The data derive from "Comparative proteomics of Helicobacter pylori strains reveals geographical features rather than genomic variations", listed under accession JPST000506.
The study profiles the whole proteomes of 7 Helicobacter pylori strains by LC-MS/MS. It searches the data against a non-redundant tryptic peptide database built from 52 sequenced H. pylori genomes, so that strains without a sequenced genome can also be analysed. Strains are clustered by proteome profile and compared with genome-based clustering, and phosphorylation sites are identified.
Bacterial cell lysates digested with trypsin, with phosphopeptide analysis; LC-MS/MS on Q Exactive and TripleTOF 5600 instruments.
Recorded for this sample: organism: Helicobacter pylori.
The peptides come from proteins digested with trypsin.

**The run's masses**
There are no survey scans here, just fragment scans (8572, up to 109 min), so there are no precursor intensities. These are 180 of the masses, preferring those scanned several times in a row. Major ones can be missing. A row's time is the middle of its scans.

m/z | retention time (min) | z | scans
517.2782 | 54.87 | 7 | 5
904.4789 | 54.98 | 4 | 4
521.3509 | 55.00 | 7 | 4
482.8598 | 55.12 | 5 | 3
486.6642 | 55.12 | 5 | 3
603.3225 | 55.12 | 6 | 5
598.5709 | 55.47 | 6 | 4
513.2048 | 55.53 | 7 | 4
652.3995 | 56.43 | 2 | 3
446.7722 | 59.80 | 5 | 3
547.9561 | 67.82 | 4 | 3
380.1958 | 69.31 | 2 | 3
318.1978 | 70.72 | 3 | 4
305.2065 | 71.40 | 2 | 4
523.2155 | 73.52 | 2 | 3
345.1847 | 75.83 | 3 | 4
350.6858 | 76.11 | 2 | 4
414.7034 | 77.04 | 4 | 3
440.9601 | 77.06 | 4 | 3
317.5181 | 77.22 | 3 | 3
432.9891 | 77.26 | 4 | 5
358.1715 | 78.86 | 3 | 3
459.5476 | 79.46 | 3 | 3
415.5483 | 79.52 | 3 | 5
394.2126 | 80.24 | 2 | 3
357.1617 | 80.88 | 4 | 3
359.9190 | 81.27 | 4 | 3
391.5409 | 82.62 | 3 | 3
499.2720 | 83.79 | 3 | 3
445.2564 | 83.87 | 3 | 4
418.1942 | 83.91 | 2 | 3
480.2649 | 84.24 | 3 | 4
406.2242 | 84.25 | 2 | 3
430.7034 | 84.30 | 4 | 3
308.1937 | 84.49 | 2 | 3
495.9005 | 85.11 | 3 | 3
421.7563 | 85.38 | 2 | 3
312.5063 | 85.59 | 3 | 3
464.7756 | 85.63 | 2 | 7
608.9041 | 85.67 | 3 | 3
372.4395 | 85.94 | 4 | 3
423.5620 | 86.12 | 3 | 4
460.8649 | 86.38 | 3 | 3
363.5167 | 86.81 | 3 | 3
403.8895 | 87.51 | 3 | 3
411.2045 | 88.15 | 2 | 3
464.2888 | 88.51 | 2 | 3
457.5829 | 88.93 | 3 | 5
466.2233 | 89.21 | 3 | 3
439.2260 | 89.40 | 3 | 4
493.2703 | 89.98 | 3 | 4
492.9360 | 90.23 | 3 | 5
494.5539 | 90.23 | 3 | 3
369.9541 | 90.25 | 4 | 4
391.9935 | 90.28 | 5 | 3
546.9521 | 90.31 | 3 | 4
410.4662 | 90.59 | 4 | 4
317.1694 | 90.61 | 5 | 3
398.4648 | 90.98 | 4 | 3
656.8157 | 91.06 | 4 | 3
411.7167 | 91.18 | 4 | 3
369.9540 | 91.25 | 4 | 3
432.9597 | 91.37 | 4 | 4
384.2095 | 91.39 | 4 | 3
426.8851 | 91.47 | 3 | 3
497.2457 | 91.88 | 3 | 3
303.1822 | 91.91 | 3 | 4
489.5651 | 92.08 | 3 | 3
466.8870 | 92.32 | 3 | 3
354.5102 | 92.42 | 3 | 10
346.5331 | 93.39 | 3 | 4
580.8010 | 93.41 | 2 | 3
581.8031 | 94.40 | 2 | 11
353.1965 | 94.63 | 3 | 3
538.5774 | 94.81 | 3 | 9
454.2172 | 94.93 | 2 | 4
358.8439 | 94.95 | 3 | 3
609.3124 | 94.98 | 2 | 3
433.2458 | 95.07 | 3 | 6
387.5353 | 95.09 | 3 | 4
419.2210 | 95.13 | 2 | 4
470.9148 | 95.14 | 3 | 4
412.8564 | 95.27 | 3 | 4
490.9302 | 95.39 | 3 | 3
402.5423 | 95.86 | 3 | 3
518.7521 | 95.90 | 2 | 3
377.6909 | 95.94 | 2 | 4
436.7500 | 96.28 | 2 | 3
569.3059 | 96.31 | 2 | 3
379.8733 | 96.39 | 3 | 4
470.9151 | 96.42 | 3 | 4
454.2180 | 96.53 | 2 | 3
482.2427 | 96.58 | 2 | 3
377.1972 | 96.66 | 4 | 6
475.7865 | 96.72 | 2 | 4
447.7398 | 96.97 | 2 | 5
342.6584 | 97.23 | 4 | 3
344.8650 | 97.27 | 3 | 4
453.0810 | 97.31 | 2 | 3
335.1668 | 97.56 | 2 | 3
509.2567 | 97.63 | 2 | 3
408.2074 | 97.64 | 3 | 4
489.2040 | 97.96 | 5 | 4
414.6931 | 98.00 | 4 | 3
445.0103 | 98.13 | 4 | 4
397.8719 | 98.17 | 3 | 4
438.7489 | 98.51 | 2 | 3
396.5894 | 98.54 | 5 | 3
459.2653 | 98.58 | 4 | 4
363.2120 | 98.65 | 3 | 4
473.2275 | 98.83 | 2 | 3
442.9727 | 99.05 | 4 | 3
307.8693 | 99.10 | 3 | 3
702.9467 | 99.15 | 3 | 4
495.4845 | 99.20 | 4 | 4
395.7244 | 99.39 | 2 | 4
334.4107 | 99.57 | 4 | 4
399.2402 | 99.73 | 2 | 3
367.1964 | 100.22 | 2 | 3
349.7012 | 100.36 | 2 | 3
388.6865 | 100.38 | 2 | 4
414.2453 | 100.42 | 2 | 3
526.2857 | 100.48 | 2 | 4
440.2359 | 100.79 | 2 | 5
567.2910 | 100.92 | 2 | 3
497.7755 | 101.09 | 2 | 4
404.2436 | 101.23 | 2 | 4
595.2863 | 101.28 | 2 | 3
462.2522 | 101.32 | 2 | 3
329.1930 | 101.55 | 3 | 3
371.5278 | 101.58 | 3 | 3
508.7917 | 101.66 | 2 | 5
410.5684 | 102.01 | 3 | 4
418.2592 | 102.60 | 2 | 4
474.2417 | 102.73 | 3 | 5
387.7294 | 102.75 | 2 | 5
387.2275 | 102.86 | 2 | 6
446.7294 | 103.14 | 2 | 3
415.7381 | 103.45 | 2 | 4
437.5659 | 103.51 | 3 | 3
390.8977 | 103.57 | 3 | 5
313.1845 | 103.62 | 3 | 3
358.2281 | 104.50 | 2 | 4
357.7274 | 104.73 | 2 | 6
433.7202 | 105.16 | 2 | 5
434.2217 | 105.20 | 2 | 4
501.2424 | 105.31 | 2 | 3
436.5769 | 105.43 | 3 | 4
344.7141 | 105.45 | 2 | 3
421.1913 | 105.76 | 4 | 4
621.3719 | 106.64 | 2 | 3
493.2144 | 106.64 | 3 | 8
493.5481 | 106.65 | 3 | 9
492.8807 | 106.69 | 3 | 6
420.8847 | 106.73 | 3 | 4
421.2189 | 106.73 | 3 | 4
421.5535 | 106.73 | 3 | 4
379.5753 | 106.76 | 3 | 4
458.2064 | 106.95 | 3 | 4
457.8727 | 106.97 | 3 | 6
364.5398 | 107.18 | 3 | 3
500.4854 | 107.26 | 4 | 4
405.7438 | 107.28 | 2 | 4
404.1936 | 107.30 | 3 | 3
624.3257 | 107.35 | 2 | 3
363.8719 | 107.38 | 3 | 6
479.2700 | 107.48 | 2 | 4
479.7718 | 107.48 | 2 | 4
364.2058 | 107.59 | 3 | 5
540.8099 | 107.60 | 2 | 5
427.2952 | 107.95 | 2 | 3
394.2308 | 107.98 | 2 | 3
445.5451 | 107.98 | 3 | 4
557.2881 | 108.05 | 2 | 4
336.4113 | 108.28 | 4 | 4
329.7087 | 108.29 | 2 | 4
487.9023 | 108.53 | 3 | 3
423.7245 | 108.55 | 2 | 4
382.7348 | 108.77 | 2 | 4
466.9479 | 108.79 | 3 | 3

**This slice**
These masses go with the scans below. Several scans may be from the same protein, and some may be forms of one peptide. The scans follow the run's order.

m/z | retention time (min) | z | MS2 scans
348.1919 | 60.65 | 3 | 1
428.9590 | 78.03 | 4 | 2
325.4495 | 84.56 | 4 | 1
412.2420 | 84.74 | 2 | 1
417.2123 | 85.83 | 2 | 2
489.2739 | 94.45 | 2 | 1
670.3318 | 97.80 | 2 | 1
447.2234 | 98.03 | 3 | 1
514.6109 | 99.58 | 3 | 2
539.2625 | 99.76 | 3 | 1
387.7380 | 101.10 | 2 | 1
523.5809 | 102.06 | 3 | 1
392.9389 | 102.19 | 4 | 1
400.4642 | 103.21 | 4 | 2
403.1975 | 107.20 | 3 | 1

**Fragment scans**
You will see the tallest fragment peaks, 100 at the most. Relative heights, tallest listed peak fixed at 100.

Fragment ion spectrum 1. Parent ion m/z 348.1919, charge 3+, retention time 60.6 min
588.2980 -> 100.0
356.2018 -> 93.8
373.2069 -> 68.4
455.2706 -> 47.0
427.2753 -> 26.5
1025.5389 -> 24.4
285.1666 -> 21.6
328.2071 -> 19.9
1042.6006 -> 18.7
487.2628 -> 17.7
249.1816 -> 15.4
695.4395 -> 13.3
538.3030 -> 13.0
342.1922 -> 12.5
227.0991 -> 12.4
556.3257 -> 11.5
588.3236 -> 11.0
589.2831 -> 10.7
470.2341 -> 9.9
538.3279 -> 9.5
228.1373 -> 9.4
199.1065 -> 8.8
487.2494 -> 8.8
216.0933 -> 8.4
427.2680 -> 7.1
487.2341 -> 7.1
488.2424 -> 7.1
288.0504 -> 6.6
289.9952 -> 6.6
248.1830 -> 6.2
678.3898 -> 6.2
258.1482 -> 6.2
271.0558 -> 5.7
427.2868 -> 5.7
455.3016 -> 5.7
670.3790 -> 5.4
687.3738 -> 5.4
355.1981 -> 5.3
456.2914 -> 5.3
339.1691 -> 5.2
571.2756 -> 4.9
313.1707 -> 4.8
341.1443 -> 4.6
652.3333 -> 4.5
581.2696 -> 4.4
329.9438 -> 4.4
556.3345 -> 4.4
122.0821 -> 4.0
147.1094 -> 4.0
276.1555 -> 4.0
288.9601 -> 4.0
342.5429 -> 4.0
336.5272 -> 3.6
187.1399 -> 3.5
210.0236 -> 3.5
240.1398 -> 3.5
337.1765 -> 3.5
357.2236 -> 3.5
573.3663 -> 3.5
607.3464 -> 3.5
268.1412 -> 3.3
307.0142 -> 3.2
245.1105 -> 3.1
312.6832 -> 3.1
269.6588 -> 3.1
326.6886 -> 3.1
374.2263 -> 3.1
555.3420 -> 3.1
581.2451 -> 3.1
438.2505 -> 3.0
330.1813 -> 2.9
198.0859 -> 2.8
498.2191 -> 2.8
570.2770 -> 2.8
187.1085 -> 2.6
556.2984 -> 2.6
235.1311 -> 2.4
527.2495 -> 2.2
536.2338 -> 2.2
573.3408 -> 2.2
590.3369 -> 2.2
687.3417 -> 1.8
Peak identities:
276.1555  y2
373.2069  y3
187.1085  y3++
487.2494  y4
588.2980  y5
687.3738  y6
285.1666  b2
356.2018  b3
455.2706  b4
228.1373  b4++
556.3257  b5
258.1482  y2-H2O
355.1981  y3-H2O
570.2770  y5-H2O
571.2756  y5-NH3
268.1412  b2-NH3
438.2505  b4-NH3
538.3030  b5-H2O
269.6588  b5-H2O++
328.2071  a3
427.2753  a4
342.1922  p-H2O+++
341.1443  internal-NPE
Best candidate: RQAVTNPEK
ID confidence: confident, 99%
Competing matches: nothing close
From: Chaperone protein DnaK (dnaK, P55994)

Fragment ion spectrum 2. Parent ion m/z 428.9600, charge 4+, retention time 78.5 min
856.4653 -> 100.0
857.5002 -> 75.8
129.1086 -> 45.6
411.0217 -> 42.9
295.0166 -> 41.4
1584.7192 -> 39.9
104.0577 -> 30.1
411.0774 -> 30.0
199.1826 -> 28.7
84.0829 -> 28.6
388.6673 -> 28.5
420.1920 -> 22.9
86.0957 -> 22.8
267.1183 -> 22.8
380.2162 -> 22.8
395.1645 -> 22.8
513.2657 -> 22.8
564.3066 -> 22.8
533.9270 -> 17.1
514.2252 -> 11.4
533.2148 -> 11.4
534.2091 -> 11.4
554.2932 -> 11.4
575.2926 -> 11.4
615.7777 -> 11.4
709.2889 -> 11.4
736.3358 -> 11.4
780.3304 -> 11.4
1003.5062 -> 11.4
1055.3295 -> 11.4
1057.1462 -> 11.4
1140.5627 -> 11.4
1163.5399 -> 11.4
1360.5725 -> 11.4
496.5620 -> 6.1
Peak identities: -
Best candidate: unknown

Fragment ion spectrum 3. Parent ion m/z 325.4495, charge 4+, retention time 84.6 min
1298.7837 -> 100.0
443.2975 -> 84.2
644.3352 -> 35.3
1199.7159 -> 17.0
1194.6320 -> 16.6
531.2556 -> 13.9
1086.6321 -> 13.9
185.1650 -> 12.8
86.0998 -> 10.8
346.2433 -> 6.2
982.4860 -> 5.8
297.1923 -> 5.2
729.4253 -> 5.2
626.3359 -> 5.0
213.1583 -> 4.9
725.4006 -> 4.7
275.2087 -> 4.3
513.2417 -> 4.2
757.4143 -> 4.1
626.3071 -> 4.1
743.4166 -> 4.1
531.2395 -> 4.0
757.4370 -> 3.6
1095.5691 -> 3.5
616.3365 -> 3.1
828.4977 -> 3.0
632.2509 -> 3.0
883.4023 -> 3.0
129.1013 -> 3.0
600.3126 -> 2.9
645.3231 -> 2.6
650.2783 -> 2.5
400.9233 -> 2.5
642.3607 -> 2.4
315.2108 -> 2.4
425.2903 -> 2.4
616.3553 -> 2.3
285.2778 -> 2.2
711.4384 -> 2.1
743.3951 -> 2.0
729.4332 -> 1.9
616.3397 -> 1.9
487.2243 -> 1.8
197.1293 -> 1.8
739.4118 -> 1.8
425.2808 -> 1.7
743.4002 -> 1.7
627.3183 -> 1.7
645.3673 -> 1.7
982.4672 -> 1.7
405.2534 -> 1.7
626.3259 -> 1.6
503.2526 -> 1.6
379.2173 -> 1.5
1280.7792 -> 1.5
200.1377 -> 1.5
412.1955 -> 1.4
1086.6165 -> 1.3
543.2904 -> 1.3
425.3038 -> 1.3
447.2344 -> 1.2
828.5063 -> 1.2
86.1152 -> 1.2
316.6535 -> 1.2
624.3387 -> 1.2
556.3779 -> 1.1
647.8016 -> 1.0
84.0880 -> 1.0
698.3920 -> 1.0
Peak identities:
275.2087  y2
346.2433  y3
443.2975  y4
556.3779  y5
1086.6321  y10
1199.7159  y11
213.1583  b2
642.3607  b6
743.4002  b7
129.1013  y1-H2O
425.2903  y4-H2O
624.3387  b6-H2O
725.4006  b7-H2O
185.1650  a2
1298.7837  p
297.1923  internal-PAK
Best candidate: VIDRGTTIPAKK
ID confidence: confident, 99%
Competing matches: nothing close
From: Chaperone protein DnaK (dnaK, P55994)

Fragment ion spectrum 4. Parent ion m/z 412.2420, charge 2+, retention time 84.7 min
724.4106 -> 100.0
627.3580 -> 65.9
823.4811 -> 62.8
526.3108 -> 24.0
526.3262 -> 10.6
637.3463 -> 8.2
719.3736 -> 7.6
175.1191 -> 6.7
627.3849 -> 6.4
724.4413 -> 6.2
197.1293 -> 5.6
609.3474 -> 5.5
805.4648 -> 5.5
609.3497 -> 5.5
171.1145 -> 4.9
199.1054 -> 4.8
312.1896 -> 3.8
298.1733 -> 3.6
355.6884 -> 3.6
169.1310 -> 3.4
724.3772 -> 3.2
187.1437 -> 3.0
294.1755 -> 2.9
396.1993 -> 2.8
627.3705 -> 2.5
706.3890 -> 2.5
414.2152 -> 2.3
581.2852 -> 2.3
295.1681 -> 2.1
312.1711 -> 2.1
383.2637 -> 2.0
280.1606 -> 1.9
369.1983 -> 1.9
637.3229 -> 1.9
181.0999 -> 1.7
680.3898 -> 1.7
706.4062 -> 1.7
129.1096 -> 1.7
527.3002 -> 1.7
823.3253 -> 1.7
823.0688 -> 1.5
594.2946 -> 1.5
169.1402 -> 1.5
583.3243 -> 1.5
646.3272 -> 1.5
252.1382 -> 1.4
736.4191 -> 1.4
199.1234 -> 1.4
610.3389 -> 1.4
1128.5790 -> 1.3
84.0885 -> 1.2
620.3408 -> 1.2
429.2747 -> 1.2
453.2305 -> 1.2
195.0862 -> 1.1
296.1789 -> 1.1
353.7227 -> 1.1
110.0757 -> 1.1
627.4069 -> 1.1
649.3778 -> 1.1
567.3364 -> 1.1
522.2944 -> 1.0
Peak identities:
175.1191  y1
526.3108  y4
627.3580  y5
724.4106  y6
197.1293  b2
298.1733  b3
396.1993  y3-NH3
609.3474  y5-H2O
706.4062  y6-H2O
169.1310  a2
823.4811  p
312.1896  internal-PTI
Best candidate: VPTITHR
ID confidence: probable, 95%
Competing matches: nothing close
From: Outer membrane protein (RGC63_00775, A0AAW9KQN2)

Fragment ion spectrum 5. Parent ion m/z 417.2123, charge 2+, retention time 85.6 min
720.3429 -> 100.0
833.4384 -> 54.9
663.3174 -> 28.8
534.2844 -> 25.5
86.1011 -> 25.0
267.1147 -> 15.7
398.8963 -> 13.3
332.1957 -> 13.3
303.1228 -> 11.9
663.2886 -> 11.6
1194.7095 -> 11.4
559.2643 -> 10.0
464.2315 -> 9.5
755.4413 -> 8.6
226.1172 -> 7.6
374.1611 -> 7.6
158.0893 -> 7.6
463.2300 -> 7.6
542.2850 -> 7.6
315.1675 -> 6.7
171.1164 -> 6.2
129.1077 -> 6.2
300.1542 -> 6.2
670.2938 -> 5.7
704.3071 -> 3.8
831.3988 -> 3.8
Peak identities:
332.1957  y3
463.2300  y4
534.2844  y5
663.3174  y6
720.3429  y7
171.1164  b2
300.1542  b3
315.1675  y3-NH3
670.2938  b7-NH3
Best candidate: LGEAMANK
ID confidence: confident, 99%
Competing matches: nothing close
From: Chaperone protein DnaK (dnaK, P55994)

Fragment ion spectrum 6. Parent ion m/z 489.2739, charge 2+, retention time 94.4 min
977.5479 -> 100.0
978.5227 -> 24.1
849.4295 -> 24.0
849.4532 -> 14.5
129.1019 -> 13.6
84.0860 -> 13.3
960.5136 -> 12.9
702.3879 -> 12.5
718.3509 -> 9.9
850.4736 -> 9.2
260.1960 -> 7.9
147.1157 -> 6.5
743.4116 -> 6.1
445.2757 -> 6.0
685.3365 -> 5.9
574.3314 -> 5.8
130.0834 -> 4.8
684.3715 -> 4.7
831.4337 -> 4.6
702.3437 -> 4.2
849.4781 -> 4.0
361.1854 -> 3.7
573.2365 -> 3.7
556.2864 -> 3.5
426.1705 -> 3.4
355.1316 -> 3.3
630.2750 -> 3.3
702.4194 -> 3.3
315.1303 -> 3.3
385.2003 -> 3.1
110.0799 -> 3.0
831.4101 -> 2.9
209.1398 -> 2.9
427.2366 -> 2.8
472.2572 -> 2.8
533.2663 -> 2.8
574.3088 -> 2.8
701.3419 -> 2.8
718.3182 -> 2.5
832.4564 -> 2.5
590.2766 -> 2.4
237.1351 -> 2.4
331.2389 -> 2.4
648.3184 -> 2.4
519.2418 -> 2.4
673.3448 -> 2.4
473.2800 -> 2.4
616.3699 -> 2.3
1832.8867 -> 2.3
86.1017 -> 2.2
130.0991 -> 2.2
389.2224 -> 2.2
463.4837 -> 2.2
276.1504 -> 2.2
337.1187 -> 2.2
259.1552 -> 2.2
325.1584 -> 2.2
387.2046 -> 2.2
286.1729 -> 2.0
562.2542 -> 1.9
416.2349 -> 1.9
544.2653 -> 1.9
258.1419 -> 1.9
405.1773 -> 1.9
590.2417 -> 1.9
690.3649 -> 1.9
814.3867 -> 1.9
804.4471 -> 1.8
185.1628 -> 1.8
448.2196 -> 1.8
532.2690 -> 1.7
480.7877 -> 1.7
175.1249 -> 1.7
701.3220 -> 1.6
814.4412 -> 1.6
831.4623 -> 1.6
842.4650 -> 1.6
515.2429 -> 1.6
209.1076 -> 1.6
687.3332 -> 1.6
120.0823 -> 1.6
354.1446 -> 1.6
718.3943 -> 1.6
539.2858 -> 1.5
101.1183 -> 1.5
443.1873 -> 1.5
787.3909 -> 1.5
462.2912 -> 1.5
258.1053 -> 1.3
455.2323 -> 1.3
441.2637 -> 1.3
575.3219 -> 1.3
Peak identities:
147.1157  y1
260.1960  y2
331.2389  y3
445.2757  y4
574.3088  y5
702.3879  y6
849.4532  y7
533.2663  b4
718.3509  b6
831.4337  b7
129.1019  y1-H2O
684.3715  y6-H2O
387.2046  b3-NH3
701.3220  b6-NH3
120.0823  F immonium
Best candidate: KFQENALK
ID confidence: confident, 99%
Competing matches: nothing close
From: chorismate mutase (HG562_01720, A0AAE7P683)

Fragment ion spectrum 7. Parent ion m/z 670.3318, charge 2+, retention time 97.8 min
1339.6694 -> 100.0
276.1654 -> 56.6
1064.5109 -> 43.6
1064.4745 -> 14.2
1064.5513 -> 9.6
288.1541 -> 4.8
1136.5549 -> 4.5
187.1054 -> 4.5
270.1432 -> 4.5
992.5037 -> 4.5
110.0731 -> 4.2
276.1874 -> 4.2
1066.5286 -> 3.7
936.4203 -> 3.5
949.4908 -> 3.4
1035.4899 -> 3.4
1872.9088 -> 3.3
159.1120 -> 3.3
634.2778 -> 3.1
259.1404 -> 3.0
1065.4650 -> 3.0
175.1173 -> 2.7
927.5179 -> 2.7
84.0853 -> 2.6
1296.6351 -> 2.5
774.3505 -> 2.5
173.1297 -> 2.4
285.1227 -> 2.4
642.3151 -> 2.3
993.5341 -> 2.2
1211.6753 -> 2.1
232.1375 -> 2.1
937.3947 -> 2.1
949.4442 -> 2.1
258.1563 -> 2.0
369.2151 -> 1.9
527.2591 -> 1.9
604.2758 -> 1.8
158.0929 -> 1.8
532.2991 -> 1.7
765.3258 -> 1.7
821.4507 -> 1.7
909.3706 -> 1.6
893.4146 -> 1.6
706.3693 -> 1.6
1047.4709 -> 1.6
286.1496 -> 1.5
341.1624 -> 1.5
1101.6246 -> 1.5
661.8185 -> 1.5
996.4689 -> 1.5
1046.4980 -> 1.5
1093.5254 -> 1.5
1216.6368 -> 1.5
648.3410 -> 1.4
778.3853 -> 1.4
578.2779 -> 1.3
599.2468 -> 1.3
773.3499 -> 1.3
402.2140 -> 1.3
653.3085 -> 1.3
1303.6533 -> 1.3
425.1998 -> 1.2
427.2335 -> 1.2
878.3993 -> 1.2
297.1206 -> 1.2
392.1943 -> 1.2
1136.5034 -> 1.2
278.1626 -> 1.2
Peak identities:
175.1173  y1
276.1654  y2
634.2778  y5
187.1054  b2
288.1541  b3
949.4908  b8
1064.5109  b9
158.0929  y1-NH3
258.1563  y2-H2O
259.1404  y2-NH3
773.3499  y6-NH3
936.4203  y7-NH3
1035.4899  y8-NH3
1136.5549  y9-NH3
270.1432  b3-H2O
369.2151  b4-H2O
402.2140  b7-NH3++
1046.4980  b9-H2O
1047.4709  b9-NH3
159.1120  a2
661.8185  p-NH3++
Best candidate: SVTVYRNEDTR
ID confidence: confident, 99%
Competing matches: nothing close
From: DUF1523 domain-containing protein (C2842_00165, A0AAN1JZJ0)

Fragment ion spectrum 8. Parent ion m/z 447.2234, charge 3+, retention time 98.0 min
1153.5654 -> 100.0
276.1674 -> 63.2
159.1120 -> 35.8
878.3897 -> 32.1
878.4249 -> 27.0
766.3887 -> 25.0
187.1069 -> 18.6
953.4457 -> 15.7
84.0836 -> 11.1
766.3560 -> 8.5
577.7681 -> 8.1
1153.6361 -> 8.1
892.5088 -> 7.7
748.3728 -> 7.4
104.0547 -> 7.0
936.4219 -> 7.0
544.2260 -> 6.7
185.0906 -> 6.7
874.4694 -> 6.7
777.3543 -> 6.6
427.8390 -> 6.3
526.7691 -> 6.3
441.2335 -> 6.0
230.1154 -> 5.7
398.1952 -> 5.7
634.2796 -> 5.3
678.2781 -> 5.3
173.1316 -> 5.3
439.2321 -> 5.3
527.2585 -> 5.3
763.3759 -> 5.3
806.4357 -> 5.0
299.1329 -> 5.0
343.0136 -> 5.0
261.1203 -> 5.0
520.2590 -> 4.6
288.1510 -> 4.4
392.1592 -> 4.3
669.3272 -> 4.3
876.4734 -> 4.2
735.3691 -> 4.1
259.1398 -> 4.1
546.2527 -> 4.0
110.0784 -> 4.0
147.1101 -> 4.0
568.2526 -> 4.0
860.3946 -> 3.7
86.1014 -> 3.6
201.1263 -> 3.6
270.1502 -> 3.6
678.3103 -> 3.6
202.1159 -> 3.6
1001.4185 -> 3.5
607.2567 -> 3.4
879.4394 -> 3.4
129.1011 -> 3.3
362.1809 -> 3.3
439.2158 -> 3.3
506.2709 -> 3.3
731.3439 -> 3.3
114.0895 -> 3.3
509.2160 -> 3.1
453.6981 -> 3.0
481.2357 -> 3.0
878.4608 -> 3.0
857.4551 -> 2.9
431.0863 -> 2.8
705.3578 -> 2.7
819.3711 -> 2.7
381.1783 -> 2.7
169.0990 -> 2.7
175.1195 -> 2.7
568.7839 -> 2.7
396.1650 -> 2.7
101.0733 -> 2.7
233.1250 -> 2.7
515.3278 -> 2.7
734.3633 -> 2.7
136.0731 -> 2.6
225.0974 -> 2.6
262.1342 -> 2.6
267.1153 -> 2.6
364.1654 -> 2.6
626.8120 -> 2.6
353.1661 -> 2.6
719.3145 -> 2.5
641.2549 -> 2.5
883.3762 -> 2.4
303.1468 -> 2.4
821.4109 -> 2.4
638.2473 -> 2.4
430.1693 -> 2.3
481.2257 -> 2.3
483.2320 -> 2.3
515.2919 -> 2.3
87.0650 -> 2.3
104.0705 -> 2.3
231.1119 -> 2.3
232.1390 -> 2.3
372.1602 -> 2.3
The same neutral mass as scan 7, at another charge and at about the same time. The peaks in common include scan 7's b2, b3, y1, y2 and y5.
Peak identities:
175.1195  y1
276.1674  y2
634.2796  y5
953.4457  y7
526.7691  y8++
1153.5654  y9
626.8120  y10++
187.1069  b2
288.1510  b3
259.1398  y2-NH3
936.4219  y7-NH3
169.0990  b2-H2O
270.1502  b3-H2O
159.1120  a2
136.0731  Y immonium
Best candidate: SVTVYRNEDTR
ID confidence: confident, 99%
Competing matches: nothing close
From: DUF1523 domain-containing protein (C2842_00165, A0AAN1JZJ0)

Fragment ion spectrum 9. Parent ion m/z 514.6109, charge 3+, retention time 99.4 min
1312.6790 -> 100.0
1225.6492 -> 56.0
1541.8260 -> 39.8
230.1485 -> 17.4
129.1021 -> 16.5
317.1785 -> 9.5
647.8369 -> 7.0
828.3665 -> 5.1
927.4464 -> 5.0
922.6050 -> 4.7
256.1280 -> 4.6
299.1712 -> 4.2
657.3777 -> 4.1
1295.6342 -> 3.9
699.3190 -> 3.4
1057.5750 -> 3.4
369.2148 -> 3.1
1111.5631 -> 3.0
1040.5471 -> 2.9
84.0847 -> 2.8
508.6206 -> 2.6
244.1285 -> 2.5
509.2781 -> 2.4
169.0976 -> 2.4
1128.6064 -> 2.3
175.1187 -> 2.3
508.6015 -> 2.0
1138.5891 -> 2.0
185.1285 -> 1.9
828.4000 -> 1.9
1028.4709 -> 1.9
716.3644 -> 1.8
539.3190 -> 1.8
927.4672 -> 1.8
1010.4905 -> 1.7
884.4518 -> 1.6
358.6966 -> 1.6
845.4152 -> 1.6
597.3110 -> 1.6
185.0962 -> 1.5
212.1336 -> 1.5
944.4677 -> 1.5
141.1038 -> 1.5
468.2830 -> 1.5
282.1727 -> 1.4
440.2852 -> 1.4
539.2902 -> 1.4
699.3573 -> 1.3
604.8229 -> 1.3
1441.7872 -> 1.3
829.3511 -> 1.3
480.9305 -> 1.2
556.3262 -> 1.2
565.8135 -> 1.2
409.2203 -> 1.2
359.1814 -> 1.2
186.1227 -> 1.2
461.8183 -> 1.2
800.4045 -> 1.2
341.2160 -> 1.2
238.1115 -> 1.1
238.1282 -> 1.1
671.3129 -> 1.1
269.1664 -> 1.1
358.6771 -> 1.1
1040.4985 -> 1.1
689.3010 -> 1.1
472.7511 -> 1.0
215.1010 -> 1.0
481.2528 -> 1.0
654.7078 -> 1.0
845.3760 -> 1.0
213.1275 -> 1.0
Peak identities:
175.1187  y1
556.3262  y4
716.3644  y5
845.4152  y6
944.4677  y7
1057.5750  y8
1128.6064  y9
1225.6492  y10
409.2203  y10+++
1312.6790  y11
480.9305  y12+++
230.1485  b2
317.1785  b3
828.3665  y6-NH3
927.4464  y7-NH3
1040.5471  y8-NH3
1111.5631  y9-NH3
604.8229  y10-NH3++
1295.6342  y11-NH3
647.8369  y11-H2O++
213.1275  b2-NH3
299.1712  b3-H2O
597.3110  b11-H2O++
508.6015  p-H2O+++
1541.8260  p
141.1038  internal-PA-CO
169.0976  internal-PA
185.1285  internal-AL
256.1280  internal-SPA
369.2148  internal-SPAL
Best candidate: TKSPALVEC(+57.02)PQRR
ID confidence: confident, 99%
Competing matches: nothing close
From: Small ribosomal subunit protein uS12 (rpsL, P0A0X4)

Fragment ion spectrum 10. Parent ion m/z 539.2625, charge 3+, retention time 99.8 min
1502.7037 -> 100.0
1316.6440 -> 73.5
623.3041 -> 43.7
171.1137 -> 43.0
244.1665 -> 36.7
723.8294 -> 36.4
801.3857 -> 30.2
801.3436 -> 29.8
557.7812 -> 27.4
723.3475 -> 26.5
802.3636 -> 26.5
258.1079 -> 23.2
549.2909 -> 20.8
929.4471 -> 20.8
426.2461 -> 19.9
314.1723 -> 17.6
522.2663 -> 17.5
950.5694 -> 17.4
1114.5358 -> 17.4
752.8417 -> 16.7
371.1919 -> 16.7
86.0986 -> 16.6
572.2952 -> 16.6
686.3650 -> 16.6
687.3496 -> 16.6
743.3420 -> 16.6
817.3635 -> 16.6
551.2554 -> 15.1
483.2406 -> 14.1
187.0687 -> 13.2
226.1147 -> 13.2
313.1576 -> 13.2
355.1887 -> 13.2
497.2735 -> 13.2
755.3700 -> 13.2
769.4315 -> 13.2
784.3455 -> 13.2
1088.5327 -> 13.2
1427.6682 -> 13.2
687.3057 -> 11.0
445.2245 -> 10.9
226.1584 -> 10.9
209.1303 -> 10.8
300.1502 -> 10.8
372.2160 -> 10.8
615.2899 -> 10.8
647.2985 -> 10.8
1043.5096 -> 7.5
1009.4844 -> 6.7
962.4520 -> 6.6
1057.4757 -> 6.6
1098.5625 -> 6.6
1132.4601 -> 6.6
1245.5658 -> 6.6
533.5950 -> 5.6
Peak identities:
244.1665  y2
572.2952  y5
801.3857  y7
1043.5096  y9
522.2663  y9++
1114.5358  y10
557.7812  y10++
1245.5658  y11
623.3041  y11++
1316.6440  y12
723.3475  y13++
1502.7037  y14
171.1137  b2
300.1502  b3
371.1919  b4
687.3057  b7
929.4471  b9
784.3455  y7-NH3
1427.6682  y13-H2O
743.3420  y14-NH3++
533.5950  p-NH3+++
258.1079  internal-EQ
445.2245  internal-MANK
86.0986  L/I immonium
Best candidate: LGEAMANKNN(+0.98)AEQPK
ID confidence: possible, 45%
Competing matches: LGEAMANKN(+0.98)NAEQPK (unlikely, 30%); LGEAMANKNNAEQ(+0.98)PK (unlikely, 20%)
The site of the modification is ambiguous.
From: Chaperone protein DnaK (dnaK, P55994)

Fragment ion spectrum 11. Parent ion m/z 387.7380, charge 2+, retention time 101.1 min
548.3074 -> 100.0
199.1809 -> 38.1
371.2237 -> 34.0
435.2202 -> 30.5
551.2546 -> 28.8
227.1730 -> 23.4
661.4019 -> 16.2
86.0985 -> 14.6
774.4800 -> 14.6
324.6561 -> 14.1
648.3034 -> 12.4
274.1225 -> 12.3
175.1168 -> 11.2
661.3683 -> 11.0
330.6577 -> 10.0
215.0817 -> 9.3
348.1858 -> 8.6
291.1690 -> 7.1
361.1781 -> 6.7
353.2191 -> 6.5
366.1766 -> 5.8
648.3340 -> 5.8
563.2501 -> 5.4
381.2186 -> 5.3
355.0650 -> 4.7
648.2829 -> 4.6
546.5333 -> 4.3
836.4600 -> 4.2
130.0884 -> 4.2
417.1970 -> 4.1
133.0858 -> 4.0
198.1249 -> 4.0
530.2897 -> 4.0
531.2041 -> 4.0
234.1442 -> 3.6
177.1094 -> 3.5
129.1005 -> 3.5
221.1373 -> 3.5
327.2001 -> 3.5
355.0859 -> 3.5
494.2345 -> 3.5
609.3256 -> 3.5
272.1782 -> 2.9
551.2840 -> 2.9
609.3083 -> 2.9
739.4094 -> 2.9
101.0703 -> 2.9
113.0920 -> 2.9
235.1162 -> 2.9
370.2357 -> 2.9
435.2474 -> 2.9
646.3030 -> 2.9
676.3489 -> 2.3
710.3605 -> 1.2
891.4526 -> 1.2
Peak identities:
234.1442  y2
291.1690  y3
348.1858  y4
435.2202  y5
548.3074  y6
227.1730  b2
129.1005  y1-H2O
130.0884  y1-NH3
530.2897  y6-H2O
199.1809  a2
86.0985  L/I immonium
Best candidate: IIISGGSK
ID confidence: confident, 99%
Competing matches: nothing close
From: Type IV secretion system protein CagE (cagE, Q48252)

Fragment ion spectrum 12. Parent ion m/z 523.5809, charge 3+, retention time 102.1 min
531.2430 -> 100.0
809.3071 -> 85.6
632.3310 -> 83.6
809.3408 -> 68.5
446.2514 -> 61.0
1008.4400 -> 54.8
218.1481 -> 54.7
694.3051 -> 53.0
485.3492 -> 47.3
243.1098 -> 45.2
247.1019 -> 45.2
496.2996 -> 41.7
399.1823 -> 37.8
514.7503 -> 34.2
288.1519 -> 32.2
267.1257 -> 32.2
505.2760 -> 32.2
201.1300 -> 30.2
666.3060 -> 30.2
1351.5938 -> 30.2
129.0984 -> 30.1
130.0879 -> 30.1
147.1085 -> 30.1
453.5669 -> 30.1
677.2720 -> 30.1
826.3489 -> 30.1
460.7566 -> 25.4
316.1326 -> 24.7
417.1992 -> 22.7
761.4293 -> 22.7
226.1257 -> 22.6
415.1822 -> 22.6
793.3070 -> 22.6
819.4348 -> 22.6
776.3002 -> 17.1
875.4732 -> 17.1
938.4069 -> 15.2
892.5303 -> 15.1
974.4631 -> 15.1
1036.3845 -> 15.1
Peak identities:
218.1481  y2
632.3310  y6
875.4732  y8
288.1519  b2
417.1992  b3
531.2430  b4
694.3051  b5
809.3408  b6
1008.4400  b8
1351.5938  b11
130.0879  y1-NH3
399.1823  b3-H2O
677.2720  b5-NH3
666.3060  a5
Best candidate: RMENYN(+0.98)KADEVAK
ID confidence: confident, 98%
Competing matches: nothing close
From: Protein translocase subunit SecA (secA, O25475)

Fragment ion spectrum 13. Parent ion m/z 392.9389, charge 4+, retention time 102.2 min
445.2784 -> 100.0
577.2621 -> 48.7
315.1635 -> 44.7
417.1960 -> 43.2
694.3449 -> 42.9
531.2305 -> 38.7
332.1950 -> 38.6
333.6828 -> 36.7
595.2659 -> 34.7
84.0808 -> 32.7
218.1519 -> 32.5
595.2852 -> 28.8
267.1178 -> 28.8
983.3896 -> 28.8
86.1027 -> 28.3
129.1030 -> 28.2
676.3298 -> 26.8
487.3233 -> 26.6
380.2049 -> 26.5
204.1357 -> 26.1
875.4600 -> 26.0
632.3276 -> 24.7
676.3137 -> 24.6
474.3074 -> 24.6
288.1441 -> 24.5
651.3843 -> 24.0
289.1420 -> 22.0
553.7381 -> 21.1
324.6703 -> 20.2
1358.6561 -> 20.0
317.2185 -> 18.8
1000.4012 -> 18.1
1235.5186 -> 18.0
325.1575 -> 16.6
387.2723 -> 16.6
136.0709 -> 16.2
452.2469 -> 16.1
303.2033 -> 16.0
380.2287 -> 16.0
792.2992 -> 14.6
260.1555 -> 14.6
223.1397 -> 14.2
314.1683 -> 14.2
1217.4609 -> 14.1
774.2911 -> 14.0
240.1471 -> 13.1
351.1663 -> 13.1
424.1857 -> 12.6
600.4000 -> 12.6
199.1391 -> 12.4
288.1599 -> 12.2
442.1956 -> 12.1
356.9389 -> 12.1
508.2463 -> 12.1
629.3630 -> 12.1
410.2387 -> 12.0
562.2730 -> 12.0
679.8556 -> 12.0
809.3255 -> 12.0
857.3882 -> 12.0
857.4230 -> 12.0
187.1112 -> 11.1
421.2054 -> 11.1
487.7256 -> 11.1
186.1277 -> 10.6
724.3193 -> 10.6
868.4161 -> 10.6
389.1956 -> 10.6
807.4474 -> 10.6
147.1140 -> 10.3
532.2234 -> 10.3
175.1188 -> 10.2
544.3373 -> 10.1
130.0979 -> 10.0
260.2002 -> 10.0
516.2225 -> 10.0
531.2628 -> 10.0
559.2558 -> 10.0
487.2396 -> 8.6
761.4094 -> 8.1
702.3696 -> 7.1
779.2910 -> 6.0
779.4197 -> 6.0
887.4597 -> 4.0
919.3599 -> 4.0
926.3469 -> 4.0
The same neutral mass as scan 12, at another charge and at about the same time. Recurring here: scan 12's b2, b3, b4, b6, y2, y6 and y8.
Peak identities:
147.1140  y1
218.1519  y2
317.2185  y3
632.3276  y6
875.4600  y8
288.1441  b2
417.1960  b3
531.2305  b4
809.3255  b6
676.3137  b11++
129.1030  y1-H2O
857.4230  y8-H2O
792.2992  b6-NH3
553.7381  b9-NH3++
1235.5186  b10-NH3
260.1555  a2
389.1956  a3
84.0808  K-NH3 immonium
Best candidate: RMENYN(+0.98)KADEVAK
ID confidence: likely, 70%
Competing matches: RMEN(+0.98)YNKADEVAK (unlikely, 25%)
The site of the modification is ambiguous.
From: Protein translocase subunit SecA (secA, O25475)

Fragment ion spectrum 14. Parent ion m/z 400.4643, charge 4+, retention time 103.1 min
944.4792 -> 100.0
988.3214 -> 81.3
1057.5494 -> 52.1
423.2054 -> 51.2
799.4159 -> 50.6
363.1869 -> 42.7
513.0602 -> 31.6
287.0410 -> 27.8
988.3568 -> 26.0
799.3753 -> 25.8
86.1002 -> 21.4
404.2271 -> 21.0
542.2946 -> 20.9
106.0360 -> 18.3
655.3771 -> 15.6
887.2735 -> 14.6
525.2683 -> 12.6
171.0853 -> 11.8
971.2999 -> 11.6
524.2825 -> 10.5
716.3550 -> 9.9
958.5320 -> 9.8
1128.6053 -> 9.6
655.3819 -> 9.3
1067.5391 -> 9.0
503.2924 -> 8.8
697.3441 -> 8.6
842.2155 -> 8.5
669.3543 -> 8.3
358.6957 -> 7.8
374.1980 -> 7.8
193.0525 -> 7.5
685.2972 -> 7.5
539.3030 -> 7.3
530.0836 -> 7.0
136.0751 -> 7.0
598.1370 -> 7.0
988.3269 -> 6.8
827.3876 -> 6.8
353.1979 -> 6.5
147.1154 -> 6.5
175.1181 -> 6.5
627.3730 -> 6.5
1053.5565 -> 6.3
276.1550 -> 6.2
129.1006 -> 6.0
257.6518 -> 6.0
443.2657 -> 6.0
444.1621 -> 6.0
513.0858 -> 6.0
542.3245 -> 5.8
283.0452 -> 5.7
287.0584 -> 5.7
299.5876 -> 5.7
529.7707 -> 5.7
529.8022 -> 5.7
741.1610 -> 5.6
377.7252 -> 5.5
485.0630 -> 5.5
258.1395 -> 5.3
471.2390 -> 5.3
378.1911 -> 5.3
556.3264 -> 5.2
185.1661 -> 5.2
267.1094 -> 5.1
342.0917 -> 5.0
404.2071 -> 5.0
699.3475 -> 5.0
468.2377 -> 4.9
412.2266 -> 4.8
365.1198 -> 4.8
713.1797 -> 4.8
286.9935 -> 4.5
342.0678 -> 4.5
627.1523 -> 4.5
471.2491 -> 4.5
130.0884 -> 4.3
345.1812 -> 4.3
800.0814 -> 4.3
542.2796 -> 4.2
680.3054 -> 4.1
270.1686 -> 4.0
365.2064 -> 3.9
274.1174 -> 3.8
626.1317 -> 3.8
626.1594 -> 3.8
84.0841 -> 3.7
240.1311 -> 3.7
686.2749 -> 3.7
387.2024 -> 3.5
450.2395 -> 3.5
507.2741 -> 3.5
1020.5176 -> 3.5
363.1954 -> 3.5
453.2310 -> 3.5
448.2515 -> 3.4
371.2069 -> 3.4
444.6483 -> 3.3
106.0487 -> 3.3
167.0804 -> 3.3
Compared with scan 9, the neutral mass is about 57.02 Da heavier. The peaks in common include that scan's y1, y4, y5, y7 and y9. Shifted by that mass: scan 9's b3 to 374.1980.
Peak identities:
175.1181  y1
556.3264  y4
716.3550  y5
423.2054  y6++
944.4792  y7
1057.5494  y8
1128.6053  y9
374.1980  b3
471.2491  b4
542.2946  b5
655.3771  b6
377.7252  b7++
539.3030  y4-NH3
699.3475  y5-NH3
827.3876  y6-H2O
524.2825  b5-H2O
525.2683  b5-NH3
Best candidate: (+57.02)-TKSPALVEC(+57.02)PQRR
ID confidence: likely, 65%
Competing matches: TK(+57.02)SPALVEC(+57.02)PQRR (unlikely, 5%); another sequence or form (unlikely, 30%)
The site of the modification is ambiguous.
From: Small ribosomal subunit protein uS12 (rpsL, P0A0X4), if the peptide is right

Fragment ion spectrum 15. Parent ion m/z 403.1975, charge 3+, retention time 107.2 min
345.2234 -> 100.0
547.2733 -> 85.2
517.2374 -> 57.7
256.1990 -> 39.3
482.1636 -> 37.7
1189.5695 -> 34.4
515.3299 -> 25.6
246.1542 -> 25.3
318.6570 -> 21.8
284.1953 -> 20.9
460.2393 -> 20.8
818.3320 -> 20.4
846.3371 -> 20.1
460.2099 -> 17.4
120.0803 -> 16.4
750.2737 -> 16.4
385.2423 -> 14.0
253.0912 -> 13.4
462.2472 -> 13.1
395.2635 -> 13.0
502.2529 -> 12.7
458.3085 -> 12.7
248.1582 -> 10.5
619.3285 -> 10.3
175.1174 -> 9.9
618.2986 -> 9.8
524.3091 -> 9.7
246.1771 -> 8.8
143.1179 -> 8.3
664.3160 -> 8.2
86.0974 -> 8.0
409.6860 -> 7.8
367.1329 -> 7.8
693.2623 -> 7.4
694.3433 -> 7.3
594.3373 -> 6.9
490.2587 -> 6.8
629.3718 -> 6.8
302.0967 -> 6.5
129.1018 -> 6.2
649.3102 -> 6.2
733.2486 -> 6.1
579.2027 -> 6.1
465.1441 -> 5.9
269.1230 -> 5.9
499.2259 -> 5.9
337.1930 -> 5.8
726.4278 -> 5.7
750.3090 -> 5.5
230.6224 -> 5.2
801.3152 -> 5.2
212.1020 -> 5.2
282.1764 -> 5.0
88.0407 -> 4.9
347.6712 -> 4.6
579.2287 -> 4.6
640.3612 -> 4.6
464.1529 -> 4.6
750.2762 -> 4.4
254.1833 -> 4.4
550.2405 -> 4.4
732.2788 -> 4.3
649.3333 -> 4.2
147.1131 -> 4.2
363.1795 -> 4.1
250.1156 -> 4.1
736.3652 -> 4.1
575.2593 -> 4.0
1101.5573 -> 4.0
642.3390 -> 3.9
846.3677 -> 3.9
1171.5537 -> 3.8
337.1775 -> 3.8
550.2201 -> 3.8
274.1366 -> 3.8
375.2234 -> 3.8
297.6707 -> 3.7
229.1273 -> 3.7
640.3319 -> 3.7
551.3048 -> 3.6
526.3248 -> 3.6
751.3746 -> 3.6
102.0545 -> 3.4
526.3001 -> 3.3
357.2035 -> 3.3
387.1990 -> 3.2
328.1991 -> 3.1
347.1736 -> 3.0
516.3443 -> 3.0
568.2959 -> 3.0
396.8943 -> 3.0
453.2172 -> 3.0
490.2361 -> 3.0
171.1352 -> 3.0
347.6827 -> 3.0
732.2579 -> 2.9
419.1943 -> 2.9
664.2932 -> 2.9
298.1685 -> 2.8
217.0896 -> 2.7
Peak identities:
175.1174  y1
246.1542  y2
345.2234  y3
458.3085  y4
515.3299  y5
629.3718  y6
726.4278  y7
253.0912  b2
367.1329  b3
482.1636  b4
693.2623  b6
750.2762  b7
517.2374  b10++
229.1273  y2-NH3
328.1991  y3-NH3
464.1529  b4-H2O
465.1441  b4-NH3
732.2788  b7-H2O
733.2486  b7-NH3
846.3371  b8-NH3
88.0407  a1
269.1230  internal-PNG
284.1953  internal-LVA
86.0974  L/I immonium
Best candidate: DHNDPNGLVAR
ID confidence: confident, 99%
Competing matches: nothing close
From: Type IV secretion system protein CagE (cagE, Q48252)

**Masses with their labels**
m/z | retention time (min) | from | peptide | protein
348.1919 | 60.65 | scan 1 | RQAVTNPEK | dnaK
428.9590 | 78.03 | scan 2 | no label | -
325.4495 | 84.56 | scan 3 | VIDRGTTIPAKK | dnaK
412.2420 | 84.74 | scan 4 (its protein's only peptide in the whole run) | VPTITHR | Outer membrane protein (A0AAW9KQN2) (rests on one peptide)
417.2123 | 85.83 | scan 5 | LGEAMANK | dnaK
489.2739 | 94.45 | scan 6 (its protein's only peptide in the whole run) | KFQENALK | chorismate mutase (A0AAE7P683) (rests on one peptide)
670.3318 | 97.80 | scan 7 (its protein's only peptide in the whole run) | SVTVYRNEDTR | DUF1523 domain-containing protein (A0AAN1JZJ0) (rests on one peptide)
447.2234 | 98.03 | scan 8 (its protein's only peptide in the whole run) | SVTVYRNEDTR | DUF1523 domain-containing protein (A0AAN1JZJ0) (rests on one peptide)
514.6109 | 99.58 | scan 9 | TKSPALVEC(+57.02)PQRR | rpsL
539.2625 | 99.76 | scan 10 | LGEAMANKNN(+0.98)AEQPK (site uncertain) | dnaK
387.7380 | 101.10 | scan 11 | IIISGGSK | cagE
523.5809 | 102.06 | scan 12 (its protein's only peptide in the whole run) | RMENYN(+0.98)KADEVAK | secA (rests on one peptide)
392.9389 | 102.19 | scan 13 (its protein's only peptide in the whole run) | RMENYN(+0.98)KADEVAK (site uncertain) | secA (rests on one peptide)
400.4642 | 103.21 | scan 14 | (+57.02)-TKSPALVEC(+57.02)PQRR (uncertain) | rpsL, if the peptide is right
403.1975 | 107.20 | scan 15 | DHNDPNGLVAR | cagE

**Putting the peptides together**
- Scans 1, 3, 5 and 10: 4 peptides of Chaperone protein DnaK (dnaK, P55994). These scans cover residues 56-64, 405-416 and 594-608 of its 620 residues.
- Scans 11 and 15: 2 peptides of Type IV secretion system protein CagE (cagE, Q48252). These scans cover residues 446-453 and 750-760 of its 983 residues.